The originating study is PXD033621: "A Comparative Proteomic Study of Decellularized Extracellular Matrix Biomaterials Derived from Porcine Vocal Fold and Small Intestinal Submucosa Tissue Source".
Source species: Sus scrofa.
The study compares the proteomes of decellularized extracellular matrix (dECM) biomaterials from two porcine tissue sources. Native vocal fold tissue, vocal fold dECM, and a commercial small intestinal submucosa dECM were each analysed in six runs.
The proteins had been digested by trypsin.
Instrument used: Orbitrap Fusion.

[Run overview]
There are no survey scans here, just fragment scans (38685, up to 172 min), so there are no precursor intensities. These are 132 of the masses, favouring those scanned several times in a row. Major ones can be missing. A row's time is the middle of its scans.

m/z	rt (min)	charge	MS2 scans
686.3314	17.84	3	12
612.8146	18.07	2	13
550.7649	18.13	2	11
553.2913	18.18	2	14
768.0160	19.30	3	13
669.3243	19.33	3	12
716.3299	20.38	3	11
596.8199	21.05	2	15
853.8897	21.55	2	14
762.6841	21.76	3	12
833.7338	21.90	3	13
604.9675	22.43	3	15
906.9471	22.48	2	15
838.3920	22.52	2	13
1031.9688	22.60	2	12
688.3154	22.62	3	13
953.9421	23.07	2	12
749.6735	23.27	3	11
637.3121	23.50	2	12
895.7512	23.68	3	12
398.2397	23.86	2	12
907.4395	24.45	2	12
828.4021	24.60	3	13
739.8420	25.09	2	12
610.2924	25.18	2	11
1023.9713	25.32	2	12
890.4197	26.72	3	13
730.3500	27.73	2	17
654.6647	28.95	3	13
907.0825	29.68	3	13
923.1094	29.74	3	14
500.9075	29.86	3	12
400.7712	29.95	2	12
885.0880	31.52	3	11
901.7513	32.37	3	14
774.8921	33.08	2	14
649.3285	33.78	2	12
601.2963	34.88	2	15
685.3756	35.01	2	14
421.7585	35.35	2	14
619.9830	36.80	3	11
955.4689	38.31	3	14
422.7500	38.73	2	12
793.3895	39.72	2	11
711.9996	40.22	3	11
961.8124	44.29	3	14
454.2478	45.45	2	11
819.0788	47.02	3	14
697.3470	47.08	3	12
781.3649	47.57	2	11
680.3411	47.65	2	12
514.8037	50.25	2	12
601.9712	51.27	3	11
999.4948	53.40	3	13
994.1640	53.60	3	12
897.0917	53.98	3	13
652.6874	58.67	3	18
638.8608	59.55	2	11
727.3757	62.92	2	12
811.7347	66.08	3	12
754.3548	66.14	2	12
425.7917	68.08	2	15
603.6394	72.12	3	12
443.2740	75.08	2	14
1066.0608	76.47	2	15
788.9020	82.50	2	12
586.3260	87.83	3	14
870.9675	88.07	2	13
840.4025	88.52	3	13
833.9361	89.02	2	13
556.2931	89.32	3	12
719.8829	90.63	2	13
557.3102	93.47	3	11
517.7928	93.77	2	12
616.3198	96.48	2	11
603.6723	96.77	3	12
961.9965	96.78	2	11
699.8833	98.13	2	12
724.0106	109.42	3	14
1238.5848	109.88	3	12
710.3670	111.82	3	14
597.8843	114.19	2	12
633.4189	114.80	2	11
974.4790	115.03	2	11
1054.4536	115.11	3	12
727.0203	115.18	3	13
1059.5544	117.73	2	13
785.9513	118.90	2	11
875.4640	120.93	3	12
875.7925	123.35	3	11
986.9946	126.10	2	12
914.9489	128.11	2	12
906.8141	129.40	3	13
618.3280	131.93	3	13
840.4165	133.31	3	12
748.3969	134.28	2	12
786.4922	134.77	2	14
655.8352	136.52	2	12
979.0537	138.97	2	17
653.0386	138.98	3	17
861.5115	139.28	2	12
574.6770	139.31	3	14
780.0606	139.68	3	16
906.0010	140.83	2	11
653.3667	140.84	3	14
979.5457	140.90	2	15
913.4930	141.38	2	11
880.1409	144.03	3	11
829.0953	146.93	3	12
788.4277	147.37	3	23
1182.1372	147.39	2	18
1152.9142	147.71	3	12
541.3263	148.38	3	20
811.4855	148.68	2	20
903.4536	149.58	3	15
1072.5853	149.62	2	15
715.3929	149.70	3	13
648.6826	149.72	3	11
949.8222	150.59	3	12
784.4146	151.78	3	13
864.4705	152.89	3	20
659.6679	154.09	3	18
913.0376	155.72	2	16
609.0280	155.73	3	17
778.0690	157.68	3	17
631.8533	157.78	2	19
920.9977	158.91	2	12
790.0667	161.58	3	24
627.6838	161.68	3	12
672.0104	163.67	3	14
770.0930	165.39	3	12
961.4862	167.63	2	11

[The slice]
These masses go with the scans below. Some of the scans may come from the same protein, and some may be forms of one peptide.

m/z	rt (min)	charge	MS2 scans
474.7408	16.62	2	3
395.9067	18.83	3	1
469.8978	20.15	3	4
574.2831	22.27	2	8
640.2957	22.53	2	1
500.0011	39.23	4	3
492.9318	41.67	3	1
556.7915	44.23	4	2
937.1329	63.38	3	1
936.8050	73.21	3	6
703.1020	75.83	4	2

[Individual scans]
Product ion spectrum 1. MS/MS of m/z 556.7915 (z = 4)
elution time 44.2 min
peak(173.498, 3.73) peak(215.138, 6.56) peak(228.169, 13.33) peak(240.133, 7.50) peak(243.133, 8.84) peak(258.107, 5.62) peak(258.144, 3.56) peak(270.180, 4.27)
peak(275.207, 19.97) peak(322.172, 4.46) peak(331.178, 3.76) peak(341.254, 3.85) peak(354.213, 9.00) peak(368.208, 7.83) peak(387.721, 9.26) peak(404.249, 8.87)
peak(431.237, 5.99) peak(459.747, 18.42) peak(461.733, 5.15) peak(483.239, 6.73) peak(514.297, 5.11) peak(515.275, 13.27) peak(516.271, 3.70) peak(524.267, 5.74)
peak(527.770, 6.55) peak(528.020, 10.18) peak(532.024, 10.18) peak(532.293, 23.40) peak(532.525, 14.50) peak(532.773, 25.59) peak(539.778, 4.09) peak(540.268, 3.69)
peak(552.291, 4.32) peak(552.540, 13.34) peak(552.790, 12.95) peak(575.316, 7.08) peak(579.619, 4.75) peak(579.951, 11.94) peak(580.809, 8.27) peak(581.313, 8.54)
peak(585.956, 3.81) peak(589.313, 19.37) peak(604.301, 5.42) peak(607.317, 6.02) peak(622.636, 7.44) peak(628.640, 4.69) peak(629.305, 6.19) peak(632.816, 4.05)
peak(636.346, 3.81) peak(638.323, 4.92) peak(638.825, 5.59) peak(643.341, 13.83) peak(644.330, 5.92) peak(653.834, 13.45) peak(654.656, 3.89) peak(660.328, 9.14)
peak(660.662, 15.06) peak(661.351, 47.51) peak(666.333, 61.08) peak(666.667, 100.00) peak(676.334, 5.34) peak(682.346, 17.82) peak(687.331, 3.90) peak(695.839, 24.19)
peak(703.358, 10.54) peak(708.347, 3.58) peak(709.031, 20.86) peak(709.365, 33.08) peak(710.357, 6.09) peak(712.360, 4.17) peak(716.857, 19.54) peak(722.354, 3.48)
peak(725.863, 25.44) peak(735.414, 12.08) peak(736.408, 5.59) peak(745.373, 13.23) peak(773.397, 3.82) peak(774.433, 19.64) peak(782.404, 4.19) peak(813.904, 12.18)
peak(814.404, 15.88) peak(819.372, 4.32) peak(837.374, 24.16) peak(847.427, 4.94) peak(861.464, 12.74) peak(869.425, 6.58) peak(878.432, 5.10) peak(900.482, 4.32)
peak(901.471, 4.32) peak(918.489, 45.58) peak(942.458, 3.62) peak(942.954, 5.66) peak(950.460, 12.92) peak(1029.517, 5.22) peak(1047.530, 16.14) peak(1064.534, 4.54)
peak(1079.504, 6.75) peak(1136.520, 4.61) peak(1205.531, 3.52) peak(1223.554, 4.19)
Assigned peaks: 215.138 -> LE-CO internal; 228.169 -> b2; 243.133 -> LE internal; 258.107 -> EQ internal; 258.144 -> y4-NH3++; 275.207 -> y2; 322.172 -> y5-H2O++; 331.178 -> y5++; 341.254 -> b3; 368.208 -> b6++; 387.721 -> y6++; 404.249 -> y3; 431.237 -> y7++; 459.747 -> y8++; 514.297 -> y4-H2O; 524.267 -> y9++; 532.024 -> y18++++; 532.773 -> b9++; 552.291 -> precursor-H2O++++; 552.540 -> precursor-NH3++++; 552.790 -> precursor-NH3++++ isotope; 580.809 -> y10++; 581.313 -> y10++ isotope; 589.313 -> b10++; 628.640 -> y16+++; 638.323 -> y11++; 638.825 -> y11++ isotope; 643.341 -> y5-H2O; 644.330 -> y5-NH3; 653.834 -> b11++; 661.351 -> y5; 666.333 -> y17+++; 666.667 -> y17+++ isotope; 682.346 -> b12++; 687.331 -> y12-NH3++; 695.839 -> y12++; 709.031 -> y18+++; 709.365 -> y18+++ isotope; 716.857 -> b13-H2O++; 725.863 -> b13++; 735.414 -> b6; 745.373 -> y13++; 773.397 -> b14-H2O++; 774.433 -> y6; 782.404 -> b14++; 813.904 -> y14++; 814.404 -> y14++ isotope; 861.464 -> y7; 869.425 -> y15-NH3++; 900.482 -> y8-H2O; 901.471 -> y8-NH3; 918.489 -> y8; 942.458 -> y16++; 942.954 -> y16++ isotope; 1029.517 -> y9-H2O; 1047.530 -> y9; 1064.534 -> b9
Likeliest peptide: VKLEQHVDDLEGSLEQEKK
Conf.: confident

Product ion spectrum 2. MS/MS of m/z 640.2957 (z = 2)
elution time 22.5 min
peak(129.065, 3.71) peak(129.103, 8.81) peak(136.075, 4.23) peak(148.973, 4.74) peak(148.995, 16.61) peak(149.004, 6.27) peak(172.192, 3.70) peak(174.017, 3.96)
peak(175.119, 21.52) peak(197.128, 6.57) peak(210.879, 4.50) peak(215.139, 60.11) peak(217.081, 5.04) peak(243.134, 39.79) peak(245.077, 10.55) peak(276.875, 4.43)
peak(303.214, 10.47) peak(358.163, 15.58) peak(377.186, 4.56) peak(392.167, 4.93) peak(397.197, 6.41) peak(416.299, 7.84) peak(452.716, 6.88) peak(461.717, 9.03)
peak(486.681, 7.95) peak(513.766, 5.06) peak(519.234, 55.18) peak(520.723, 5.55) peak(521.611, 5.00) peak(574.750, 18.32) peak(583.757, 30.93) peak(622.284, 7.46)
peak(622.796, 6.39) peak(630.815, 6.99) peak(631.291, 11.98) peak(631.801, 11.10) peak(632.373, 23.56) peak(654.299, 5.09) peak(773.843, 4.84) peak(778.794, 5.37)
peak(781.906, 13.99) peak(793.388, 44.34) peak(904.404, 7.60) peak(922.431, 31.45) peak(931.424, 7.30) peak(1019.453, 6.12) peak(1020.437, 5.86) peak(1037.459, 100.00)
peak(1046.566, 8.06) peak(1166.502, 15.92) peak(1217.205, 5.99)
Assigned peaks: 175.119 -> y1; 215.139 -> a2; 217.081 -> SE internal; 243.134 -> b2; 245.077 -> ED internal; 303.214 -> y2; 358.163 -> b3; 397.197 -> y6++; 416.299 -> y3; 452.716 -> y7-H2O++; 461.717 -> y7++; 519.234 -> y8++; 574.750 -> y9-H2O++; 583.757 -> y9++; 631.291 -> precursor-H2O++; 632.373 -> y5; 793.388 -> y6; 922.431 -> y7; 1019.453 -> y8-H2O; 1020.437 -> y8-NH3; 1037.459 -> y8; 1166.502 -> y9
Likeliest peptide: LEDEC[+58.0055]SELKR
Conf.: confident

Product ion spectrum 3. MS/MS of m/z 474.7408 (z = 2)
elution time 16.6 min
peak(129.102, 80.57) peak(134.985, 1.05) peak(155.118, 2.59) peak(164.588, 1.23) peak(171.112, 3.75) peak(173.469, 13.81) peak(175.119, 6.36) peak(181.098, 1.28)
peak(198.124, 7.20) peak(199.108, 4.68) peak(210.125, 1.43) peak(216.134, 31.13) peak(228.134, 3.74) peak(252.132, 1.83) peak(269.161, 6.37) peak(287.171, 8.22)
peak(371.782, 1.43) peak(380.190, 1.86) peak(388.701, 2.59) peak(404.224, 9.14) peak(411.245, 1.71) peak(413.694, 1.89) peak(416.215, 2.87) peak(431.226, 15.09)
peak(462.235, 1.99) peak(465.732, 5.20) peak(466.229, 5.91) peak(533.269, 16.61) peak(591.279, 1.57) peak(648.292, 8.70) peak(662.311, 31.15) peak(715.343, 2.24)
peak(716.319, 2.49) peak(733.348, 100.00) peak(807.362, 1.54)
Assigned peaks: 175.119 -> y1; 198.124 -> b2-H2O; 199.108 -> b2-NH3; 216.134 -> b2; 269.161 -> b3-H2O; 287.171 -> b3; 404.224 -> y3; 416.215 -> b4; 431.226 -> y7++; 465.732 -> precursor-H2O++; 466.229 -> precursor-NH3++; 533.269 -> y4; 662.311 -> y5; 715.343 -> y6-H2O; 716.319 -> y6-NH3; 733.348 -> y6
Likeliest peptide: SKAEETQR
Conf.: confident

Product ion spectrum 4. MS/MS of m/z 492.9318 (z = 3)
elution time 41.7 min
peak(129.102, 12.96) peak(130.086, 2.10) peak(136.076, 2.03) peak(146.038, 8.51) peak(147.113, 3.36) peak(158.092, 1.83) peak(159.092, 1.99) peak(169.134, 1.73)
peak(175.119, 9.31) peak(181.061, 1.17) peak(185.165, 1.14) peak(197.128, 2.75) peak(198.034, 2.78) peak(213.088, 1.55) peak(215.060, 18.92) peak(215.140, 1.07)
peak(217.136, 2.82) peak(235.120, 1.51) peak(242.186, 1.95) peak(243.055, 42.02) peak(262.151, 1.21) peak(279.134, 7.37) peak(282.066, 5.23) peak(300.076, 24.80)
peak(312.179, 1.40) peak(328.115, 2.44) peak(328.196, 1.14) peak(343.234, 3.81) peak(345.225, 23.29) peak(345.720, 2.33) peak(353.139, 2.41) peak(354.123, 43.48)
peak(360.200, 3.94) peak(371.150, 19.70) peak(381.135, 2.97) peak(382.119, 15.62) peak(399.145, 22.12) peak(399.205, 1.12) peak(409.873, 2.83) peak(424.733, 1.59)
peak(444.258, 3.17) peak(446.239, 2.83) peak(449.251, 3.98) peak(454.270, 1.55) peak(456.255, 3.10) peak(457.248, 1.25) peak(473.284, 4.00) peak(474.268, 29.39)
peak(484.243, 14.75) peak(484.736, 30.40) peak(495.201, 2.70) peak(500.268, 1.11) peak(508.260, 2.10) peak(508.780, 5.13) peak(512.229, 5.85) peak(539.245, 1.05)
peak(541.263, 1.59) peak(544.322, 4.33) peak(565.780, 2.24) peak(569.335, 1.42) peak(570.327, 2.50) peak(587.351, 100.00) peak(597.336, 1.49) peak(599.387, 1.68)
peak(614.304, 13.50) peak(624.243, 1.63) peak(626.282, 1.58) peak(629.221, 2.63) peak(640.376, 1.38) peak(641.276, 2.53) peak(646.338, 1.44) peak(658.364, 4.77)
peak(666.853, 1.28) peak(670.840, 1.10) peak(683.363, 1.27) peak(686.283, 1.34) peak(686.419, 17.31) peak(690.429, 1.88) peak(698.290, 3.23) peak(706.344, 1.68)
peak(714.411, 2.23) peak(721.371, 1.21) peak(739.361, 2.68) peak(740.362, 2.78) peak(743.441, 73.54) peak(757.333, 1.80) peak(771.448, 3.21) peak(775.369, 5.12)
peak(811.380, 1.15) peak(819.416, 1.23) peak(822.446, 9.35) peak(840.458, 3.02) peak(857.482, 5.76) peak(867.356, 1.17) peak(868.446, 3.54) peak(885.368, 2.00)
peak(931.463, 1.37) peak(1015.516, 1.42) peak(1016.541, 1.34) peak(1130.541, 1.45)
Assigned peaks: 158.092 -> y1-NH3; 175.119 -> y1; 360.200 -> y3; 456.255 -> y4-NH3; 473.284 -> y4; 544.322 -> y5; 658.364 -> y6; 706.344 -> b5; 771.448 -> y7
Likeliest peptide: KK[+58.0055]DFELNALNAR
Conf.: unlikely

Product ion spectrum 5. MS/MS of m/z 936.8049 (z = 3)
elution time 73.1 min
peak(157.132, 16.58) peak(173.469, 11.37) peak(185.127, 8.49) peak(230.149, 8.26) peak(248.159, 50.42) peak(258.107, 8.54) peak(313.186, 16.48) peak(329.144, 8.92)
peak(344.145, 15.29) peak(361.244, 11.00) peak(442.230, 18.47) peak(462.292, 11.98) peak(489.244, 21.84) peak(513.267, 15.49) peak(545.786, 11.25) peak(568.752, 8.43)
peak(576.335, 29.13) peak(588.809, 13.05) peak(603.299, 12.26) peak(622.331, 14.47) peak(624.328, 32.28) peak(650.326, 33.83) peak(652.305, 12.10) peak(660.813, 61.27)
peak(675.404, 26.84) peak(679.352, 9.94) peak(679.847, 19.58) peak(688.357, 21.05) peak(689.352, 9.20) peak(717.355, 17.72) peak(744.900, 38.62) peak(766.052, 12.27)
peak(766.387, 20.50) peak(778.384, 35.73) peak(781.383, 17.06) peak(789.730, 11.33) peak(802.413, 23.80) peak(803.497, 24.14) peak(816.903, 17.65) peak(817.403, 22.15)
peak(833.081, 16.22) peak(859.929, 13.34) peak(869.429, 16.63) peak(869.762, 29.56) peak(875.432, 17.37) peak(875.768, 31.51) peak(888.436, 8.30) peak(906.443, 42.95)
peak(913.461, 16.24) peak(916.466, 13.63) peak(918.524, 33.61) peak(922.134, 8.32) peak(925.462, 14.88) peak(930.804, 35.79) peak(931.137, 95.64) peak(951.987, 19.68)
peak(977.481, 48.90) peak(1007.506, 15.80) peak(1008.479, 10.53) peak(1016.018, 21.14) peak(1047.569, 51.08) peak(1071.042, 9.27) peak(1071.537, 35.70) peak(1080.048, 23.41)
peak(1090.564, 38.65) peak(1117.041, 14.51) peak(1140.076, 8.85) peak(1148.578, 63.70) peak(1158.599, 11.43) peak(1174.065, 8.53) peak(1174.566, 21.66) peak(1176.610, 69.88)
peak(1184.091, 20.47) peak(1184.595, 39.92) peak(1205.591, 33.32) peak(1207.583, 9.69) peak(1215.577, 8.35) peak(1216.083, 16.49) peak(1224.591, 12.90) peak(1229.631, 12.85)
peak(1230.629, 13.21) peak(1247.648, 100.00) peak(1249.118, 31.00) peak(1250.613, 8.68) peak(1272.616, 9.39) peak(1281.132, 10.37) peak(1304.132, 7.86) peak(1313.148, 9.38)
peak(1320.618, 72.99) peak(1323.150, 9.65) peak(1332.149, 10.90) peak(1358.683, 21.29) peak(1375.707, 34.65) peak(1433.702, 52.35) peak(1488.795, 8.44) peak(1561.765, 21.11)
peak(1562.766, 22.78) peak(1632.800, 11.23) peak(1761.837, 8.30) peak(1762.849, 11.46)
Assigned peaks: 157.132 -> a2; 185.127 -> b2; 230.149 -> y2-H2O; 248.159 -> y2; 258.107 -> QE internal; 313.186 -> b3; 329.144 -> QEA internal; 344.145 -> LDD internal; 361.244 -> y3; 442.230 -> b4; 462.292 -> y4; 489.244 -> b9++; 513.267 -> b5; 545.786 -> b10++; 576.335 -> y5; 588.809 -> y10++; 603.299 -> b11++; 622.331 -> a6; 624.328 -> y11++; 650.326 -> b6; 652.305 -> b12-NH3++; 660.813 -> b12++; 675.404 -> y6; 679.352 -> y12-H2O++; 679.847 -> y12-NH3++; 688.357 -> y12++; 717.355 -> b13++; 744.900 -> y13++; 778.384 -> b7; 781.383 -> b14++; 802.413 -> y14++; 803.497 -> y7; 816.903 -> b15++; 817.403 -> b15++ isotope; 859.929 -> y15++; 875.432 -> y23+++; 875.768 -> y23+++ isotope; 888.436 -> b8-H2O; 906.443 -> b8; 916.466 -> y16++; 918.524 -> y8; 930.804 -> precursor-H2O+++; 931.137 -> precursor-NH3+++; 951.987 -> y17++; 977.481 -> b9; 1007.506 -> y18-NH3++; 1016.018 -> y18++; 1047.569 -> y9; 1071.042 -> y19-H2O++; 1071.537 -> y19-NH3++; 1080.048 -> y19++; 1090.564 -> b10; 1117.041 -> b20++; 1148.578 -> y20++; 1158.599 -> y10-H2O; 1174.065 -> b21++; 1174.566 -> b21++ isotope; 1176.610 -> y10; 1184.091 -> y21++; 1184.595 -> y21++ isotope; 1205.591 -> b11; 1215.577 -> b22-H2O++; 1216.083 -> b22-NH3++; 1224.591 -> b22++; 1229.631 -> y11-H2O; 1230.629 -> y11-NH3; 1247.648 -> y11; 1272.616 -> b23-NH3++; 1281.132 -> b23++; 1304.132 -> y23-NH3++; 1320.618 -> b12; 1323.150 -> b24-NH3++; 1358.683 -> y12-NH3; 1375.707 -> y12; 1433.702 -> b13; 1488.795 -> y13; 1561.765 -> b14; 1562.766 -> b14 isotope; 1632.800 -> b15; 1761.837 -> b16; 1762.849 -> b16 isotope
Likeliest peptide: ALQEAHQQALDDLQAEEDKVNTLTK
Conf.: confident

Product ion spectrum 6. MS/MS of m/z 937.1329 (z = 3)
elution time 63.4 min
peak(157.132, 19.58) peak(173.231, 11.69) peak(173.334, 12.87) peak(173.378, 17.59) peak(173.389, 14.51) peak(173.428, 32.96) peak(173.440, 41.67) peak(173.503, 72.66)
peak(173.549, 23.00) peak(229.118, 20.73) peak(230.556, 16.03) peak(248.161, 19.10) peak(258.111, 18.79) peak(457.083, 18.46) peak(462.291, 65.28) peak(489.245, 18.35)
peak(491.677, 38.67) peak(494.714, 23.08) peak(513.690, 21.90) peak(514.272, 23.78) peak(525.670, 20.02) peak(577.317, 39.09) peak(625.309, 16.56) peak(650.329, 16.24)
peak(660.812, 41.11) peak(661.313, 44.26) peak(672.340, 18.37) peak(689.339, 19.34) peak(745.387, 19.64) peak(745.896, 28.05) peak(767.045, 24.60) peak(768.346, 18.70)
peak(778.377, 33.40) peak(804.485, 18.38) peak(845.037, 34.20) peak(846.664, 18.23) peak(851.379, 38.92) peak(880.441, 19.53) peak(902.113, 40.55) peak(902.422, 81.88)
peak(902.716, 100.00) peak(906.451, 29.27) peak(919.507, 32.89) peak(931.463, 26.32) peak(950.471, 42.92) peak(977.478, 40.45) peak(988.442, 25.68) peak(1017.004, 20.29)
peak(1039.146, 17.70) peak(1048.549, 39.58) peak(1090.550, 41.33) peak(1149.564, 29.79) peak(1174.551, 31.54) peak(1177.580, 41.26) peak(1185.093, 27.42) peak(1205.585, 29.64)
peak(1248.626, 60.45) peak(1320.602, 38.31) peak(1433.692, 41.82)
Against scan 5, this peptide measures about 0.98 Da heavier. Recurring here: that scan's b9++, b10, b11, b12, b12++, b13, y2 and y4. Moved by the same mass, divided by the ion's charge: that scan's b21++ to 1174.551, y5 to 577.317, y7 to 804.485, y8 to 919.507, y9 to 1048.549.
Assigned peaks: 157.132 -> a2; 229.118 -> LD internal; 248.161 -> y2; 462.291 -> y4; 489.245 -> b9++; 577.317 -> y5; 650.329 -> b6; 660.812 -> b12++; 661.313 -> b12++ isotope; 745.387 -> y13++; 778.377 -> b7; 804.485 -> y7; 906.451 -> b8; 919.507 -> y8; 931.463 -> precursor-NH3+++; 977.478 -> b9; 1048.549 -> y9; 1090.550 -> b10; 1174.551 -> b21++; 1177.580 -> y10; 1205.585 -> b11; 1248.626 -> y11; 1320.602 -> b12; 1433.692 -> b13
Likeliest peptide: ALQEAHQQALDDLQAEEDKVN[+0.9840]TLTK
Conf.: confident

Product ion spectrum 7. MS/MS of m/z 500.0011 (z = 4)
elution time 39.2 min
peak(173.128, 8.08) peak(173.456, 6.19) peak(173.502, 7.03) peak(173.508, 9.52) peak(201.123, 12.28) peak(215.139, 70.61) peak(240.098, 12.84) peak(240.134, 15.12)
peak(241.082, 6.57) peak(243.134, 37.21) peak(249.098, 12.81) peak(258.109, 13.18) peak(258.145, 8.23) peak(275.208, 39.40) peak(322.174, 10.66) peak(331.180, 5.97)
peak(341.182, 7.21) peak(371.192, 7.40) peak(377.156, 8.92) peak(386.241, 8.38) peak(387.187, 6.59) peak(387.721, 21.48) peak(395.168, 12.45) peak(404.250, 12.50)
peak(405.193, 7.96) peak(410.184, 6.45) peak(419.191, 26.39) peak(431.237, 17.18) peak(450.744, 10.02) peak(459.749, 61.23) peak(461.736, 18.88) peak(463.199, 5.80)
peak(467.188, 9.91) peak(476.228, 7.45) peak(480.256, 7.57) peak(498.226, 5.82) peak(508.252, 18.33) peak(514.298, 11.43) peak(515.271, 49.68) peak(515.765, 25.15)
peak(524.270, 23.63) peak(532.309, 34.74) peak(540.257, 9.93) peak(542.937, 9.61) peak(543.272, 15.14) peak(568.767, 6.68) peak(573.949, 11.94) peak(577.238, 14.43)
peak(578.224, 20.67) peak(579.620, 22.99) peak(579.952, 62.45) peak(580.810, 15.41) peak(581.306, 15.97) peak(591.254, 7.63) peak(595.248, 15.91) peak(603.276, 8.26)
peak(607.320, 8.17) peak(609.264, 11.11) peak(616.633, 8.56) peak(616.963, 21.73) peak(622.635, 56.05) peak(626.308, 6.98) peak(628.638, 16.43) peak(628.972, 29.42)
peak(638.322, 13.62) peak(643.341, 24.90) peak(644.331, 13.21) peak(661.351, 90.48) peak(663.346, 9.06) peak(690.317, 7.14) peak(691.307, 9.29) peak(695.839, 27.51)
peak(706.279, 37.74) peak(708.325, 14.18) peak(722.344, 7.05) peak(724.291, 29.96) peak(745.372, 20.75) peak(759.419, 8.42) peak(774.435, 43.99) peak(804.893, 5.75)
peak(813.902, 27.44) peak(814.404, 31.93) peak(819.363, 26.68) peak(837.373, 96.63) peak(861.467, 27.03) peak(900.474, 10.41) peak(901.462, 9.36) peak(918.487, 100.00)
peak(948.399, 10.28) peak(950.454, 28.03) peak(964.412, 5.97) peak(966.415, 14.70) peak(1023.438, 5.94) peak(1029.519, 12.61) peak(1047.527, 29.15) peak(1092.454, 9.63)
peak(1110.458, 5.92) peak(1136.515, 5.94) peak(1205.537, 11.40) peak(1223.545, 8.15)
Compared with scan 1, the neutral mass is about 227.16 Da lighter. The peaks in common include scan 1's y9, y9++, y10++, y11++, y12++, y13++, y14++ and y16+++. Moved by the same mass, divided by the ion's charge: that scan's b6 to 508.252 (b4 here), b9 to 837.373 (b7 here), b9++ to 419.191 (b7++ here), b11++ to 540.257 (b9++ here), b12++ to 568.767 (b10++ here).
Assigned peaks: 173.128 -> SL-CO internal; 201.123 -> SL internal; 215.139 -> a2; 240.098 -> EQ-H2O internal; 243.134 -> b2; 258.109 -> EQ internal; 258.145 -> y4-NH3++; 275.208 -> y2; 322.174 -> y5-H2O++; 331.180 -> y5++; 371.192 -> b3; 377.156 -> EQH-H2O internal; 386.241 -> y3-H2O; 387.187 -> LEGS internal; 387.721 -> y6++; 395.168 -> EQH internal; 404.250 -> y3; 410.184 -> b7-H2O++; 419.191 -> b7++; 431.237 -> y7++; 450.744 -> y8-H2O++; 459.749 -> y8++; 467.188 -> HVDD internal; 480.256 -> a4; 508.252 -> b4; 514.298 -> y4-H2O; 524.270 -> y9++; 532.309 -> y4; 540.257 -> b9++; 542.937 -> y14+++; 543.272 -> y14+++ isotope; 568.767 -> b10++; 580.810 -> y10++; 603.276 -> b11-H2O++; 607.320 -> b5; 628.638 -> y16+++; 628.972 -> y16+++ isotope; 638.322 -> y11++; 643.341 -> y5-H2O; 644.331 -> y5-NH3; 661.351 -> y5; 695.839 -> y12++; 722.344 -> b6; 745.372 -> y13++; 774.435 -> y6; 804.893 -> y14-H2O++; 813.902 -> y14++; 814.404 -> y14++ isotope; 819.363 -> b7-H2O; 837.373 -> b7; 861.467 -> y7; 900.474 -> y8-H2O; 901.462 -> y8-NH3; 918.487 -> y8; 950.454 -> b8; 1029.519 -> y9-H2O; 1047.527 -> y9; 1136.515 -> b10; 1205.537 -> b11-H2O; 1223.545 -> b11
Likeliest peptide: LEQHVDDLEGSLEQEKK
Conf.: confident

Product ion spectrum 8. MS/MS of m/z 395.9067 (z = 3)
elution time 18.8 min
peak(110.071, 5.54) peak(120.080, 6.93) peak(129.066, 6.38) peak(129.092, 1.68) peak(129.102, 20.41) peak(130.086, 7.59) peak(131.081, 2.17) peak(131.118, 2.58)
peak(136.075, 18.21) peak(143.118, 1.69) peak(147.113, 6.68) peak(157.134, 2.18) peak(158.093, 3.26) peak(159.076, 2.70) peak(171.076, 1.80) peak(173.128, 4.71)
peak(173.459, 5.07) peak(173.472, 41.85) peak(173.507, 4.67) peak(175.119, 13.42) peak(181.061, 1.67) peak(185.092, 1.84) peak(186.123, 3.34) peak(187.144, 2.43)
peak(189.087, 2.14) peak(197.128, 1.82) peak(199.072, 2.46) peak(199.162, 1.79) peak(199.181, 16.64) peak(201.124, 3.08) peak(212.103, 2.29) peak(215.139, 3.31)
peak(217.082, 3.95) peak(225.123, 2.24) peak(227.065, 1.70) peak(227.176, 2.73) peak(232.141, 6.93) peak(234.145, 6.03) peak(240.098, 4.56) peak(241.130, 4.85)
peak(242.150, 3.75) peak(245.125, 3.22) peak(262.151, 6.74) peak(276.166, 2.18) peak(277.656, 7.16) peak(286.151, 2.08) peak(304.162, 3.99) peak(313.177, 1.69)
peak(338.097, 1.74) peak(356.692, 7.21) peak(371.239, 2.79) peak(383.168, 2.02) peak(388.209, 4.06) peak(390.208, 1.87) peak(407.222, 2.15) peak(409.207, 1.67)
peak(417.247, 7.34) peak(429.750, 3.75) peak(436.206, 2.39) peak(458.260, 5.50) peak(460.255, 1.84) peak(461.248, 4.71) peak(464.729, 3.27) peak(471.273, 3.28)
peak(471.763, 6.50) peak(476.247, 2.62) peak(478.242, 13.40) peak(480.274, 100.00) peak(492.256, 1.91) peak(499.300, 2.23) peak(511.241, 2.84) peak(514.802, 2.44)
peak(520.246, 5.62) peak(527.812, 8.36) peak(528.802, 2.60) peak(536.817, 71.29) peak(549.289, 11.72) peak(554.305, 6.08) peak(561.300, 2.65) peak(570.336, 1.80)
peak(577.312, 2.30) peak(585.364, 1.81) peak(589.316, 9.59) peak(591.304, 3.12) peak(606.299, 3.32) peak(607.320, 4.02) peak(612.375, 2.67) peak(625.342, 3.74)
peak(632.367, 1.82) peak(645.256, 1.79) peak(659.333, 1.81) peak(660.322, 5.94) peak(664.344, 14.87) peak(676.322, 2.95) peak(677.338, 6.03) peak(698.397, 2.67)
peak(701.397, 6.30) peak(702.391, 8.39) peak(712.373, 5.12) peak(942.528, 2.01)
Assigned peaks: 158.093 -> y1-NH3; 175.119 -> y1; 187.144 -> IT-CO internal; 197.128 -> IT-H2O internal; 199.181 -> a2; 215.139 -> IT internal; 227.176 -> b2; 242.150 -> IQ internal; 245.125 -> y2-NH3; 262.151 -> y2; 286.151 -> y5-H2O++; 371.239 -> ITR internal; 390.208 -> y3; 429.750 -> y7++; 461.248 -> y4; 471.273 -> y8-H2O++; 471.763 -> y8-NH3++; 480.274 -> y8++; 499.300 -> TRIQ internal; 527.812 -> y9-H2O++; 536.817 -> y9++; 702.391 -> y6
Likeliest peptide: IITRIQAQSR
Conf.: confident

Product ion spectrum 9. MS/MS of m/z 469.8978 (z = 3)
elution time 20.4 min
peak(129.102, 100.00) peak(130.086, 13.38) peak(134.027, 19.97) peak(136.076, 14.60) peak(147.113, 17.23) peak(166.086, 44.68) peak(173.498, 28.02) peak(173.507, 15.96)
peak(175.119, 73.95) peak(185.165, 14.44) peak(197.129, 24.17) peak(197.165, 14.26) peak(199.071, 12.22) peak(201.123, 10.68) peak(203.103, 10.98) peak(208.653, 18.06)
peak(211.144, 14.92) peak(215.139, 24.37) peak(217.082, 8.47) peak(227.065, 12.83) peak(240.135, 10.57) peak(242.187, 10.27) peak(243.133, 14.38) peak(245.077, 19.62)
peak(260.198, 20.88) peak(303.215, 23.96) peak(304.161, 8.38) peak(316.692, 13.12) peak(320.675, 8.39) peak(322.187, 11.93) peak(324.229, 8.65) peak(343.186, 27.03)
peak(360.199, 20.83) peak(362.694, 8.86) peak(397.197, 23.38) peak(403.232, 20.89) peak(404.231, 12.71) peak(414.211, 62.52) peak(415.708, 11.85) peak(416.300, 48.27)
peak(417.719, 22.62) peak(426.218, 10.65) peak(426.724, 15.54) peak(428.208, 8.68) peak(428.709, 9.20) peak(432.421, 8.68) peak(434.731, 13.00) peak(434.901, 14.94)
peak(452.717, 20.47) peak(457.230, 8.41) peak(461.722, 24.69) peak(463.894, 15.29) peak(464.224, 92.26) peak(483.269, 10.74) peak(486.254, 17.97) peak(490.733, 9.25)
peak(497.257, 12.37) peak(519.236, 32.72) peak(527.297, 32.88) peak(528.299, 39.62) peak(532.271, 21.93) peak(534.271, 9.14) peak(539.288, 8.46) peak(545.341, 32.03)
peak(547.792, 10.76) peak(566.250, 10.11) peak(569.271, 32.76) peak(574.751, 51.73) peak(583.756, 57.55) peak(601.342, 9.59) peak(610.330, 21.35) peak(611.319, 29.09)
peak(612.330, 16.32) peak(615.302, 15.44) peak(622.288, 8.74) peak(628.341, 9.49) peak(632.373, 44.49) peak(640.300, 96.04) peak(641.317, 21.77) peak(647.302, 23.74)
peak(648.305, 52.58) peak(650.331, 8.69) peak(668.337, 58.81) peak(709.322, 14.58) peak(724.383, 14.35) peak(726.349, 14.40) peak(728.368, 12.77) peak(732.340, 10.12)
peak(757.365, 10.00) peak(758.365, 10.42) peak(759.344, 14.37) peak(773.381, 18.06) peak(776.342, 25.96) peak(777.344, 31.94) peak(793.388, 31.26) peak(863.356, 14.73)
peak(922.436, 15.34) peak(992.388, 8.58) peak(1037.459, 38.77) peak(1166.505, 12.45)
Against scan 2, the neutral mass is about 128.09 Da heavier. The peaks in common include scan 2's y6, y6++, y7, y7++, y8, y8++, y9 and y9++. Moved by the same mass: scan 2's b3 to 486.254 (b4 here).
Assigned peaks: 175.119 -> y1; 208.653 -> y3++; 242.187 -> b2; 303.215 -> y2; 316.692 -> y5++; 397.197 -> y6++; 416.300 -> y3; 452.717 -> y7-H2O++; 461.722 -> y7++; 463.894 -> precursor-H2O+++; 464.224 -> precursor-NH3+++; 486.254 -> b4; 519.236 -> y8++; 545.341 -> y4; 574.751 -> y9-H2O++; 583.756 -> y9++; 615.302 -> b5; 632.373 -> y5; 640.300 -> y10++; 793.388 -> y6; 863.356 -> b7; 922.436 -> y7; 992.388 -> b8; 1037.459 -> y8; 1166.505 -> y9
Likeliest peptide: KLEDEC[+58.0055]SELKR
Conf.: confident
Another precursor seems to contribute: RAGELTEDEVER (3+, m/z 468.56): 304.161 -> y2; 403.232 -> y3; 414.211 -> b4; 527.297 -> b5; 532.271 -> y4; 628.341 -> b6; 647.302 -> y5; 776.342 -> y6

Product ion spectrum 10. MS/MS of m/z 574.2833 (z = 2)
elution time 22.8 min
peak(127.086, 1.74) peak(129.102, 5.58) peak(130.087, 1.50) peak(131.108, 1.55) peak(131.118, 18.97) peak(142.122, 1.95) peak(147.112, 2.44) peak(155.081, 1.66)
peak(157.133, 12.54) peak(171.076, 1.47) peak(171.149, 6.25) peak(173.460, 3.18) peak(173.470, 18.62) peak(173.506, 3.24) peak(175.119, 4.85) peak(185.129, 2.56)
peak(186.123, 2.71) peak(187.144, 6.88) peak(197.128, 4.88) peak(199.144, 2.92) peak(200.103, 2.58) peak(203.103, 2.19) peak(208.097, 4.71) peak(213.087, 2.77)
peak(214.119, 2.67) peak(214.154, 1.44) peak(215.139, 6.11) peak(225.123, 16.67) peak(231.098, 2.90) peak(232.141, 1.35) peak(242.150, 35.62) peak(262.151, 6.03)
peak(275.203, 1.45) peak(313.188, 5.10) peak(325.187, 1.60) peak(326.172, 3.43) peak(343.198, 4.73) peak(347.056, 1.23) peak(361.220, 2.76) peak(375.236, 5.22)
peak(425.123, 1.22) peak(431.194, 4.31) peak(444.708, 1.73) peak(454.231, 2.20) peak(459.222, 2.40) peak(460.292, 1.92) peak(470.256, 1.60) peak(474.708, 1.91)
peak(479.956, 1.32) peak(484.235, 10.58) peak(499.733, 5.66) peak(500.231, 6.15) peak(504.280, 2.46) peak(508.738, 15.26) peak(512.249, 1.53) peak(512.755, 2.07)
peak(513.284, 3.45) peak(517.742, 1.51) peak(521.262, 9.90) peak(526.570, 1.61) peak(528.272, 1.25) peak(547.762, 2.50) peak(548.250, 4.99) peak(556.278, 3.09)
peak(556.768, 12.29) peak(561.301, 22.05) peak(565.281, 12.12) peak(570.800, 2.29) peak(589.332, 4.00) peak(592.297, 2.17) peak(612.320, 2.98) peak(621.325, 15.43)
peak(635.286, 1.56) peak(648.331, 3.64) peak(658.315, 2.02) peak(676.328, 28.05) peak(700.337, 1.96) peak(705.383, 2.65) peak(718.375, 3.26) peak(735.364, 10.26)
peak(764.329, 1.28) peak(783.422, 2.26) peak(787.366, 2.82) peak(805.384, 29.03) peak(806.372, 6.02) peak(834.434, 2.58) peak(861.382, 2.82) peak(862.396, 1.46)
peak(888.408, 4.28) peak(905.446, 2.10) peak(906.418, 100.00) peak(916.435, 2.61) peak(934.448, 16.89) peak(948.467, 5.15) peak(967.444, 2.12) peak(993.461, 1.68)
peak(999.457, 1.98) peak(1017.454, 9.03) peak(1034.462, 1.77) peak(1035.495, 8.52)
Assigned peaks: 175.119 -> y1; 203.103 -> TE-CO internal; 213.087 -> TE-H2O internal; 214.154 -> a2; 225.123 -> b2-NH3; 231.098 -> TE internal; 242.150 -> b2; 262.151 -> y2; 325.187 -> b3-H2O; 326.172 -> b3-NH3; 343.198 -> b3; 375.236 -> y3; 444.708 -> y8-H2O++; 454.231 -> b4-H2O; 504.280 -> y4; 508.738 -> y9-H2O++; 517.742 -> y9++; 561.301 -> y5; 565.281 -> precursor-H2O++; 658.315 -> y6-H2O; 676.328 -> y6; 787.366 -> y7-H2O; 888.408 -> y8-H2O; 906.418 -> y8; 1017.454 -> y9-NH3
Likeliest peptide: LQTEN[+0.9840]GELSR
Conf.: confident

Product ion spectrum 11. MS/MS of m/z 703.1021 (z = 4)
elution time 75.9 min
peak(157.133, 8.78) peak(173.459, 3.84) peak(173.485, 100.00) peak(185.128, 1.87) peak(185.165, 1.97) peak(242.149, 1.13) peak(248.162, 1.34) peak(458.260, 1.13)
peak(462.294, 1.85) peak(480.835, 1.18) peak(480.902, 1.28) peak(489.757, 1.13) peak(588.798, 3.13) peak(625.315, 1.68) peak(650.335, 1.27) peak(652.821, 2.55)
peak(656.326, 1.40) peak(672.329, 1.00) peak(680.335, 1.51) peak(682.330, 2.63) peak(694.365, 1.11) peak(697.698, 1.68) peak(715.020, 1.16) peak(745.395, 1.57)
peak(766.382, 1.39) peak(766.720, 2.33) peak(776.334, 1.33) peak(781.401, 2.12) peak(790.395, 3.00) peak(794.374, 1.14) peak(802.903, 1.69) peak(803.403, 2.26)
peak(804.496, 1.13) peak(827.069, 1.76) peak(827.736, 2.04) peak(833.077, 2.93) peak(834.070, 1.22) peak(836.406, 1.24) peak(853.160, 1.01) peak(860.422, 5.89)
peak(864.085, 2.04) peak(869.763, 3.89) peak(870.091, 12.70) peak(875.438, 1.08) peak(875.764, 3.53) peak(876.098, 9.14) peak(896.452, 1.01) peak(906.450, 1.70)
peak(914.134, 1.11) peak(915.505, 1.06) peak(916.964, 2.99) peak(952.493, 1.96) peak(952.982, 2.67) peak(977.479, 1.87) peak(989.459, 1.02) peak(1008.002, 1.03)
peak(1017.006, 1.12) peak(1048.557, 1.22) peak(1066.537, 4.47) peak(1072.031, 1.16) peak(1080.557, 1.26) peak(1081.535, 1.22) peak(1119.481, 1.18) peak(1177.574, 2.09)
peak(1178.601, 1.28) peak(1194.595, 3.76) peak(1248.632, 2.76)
The same neutral mass as scan 6, in a different charge state, but 13 min later. Recurring here: that scan's b9, y2, y4, y7, y9, y10, y11 and y13++.
Assigned peaks: 157.133 -> a2; 185.128 -> b2; 248.162 -> y2; 462.294 -> y4; 650.335 -> b6; 680.335 -> y12-NH3++; 745.395 -> y13++; 766.382 -> y20+++; 766.720 -> y20+++ isotope; 802.903 -> y14++; 803.403 -> y14++ isotope; 804.496 -> y7; 833.077 -> y22+++; 860.422 -> y15++; 875.764 -> y23+++; 876.098 -> y23+++ isotope; 906.450 -> b8; 916.964 -> y16++; 952.493 -> y17++; 977.479 -> b9; 1008.002 -> y18-NH3++; 1048.557 -> y9; 1072.031 -> y19-NH3++; 1080.557 -> y19++; 1177.574 -> y10; 1248.632 -> y11
Likeliest peptide: ALQEAHQQALDDLQAEEDKVN[+0.9840]TLTK
Conf.: probable

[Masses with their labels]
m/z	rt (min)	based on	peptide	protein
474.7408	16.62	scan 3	SKAEETQR	MYH7
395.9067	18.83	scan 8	IITRIQAQSR	MYH7
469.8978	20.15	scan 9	KLEDEC[+58.0055]SELKR	MYH7
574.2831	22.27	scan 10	LQTEN[+0.9840]GELSR	MYH7
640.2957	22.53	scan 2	LEDEC[+58.0055]SELKR	MYH7
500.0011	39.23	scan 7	LEQHVDDLEGSLEQEKK	MYH7
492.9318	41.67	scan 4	KK[+58.0055]DFELNALNAR (only a guess)	MYH7, if the peptide is right
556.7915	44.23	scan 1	VKLEQHVDDLEGSLEQEKK	MYH7
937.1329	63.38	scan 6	ALQEAHQQALDDLQAEEDKVN[+0.9840]TLTK	MYH7
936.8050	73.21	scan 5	ALQEAHQQALDDLQAEEDKVNTLTK	MYH7
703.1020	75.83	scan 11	ALQEAHQQALDDLQAEEDKVN[+0.9840]TLTK	MYH7

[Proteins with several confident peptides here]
- Scans 1, 2, 3, 5, 6, 7, 8, 9, 10 and 11: 8 peptides of Myosin-7 (MYH7, P79293). These scans cover residues 784-793, 942-952, 998-1022, 1025-1043, 1261-1268 and 1280-1289 of its 1935 residues. Scan 4 may belong here too.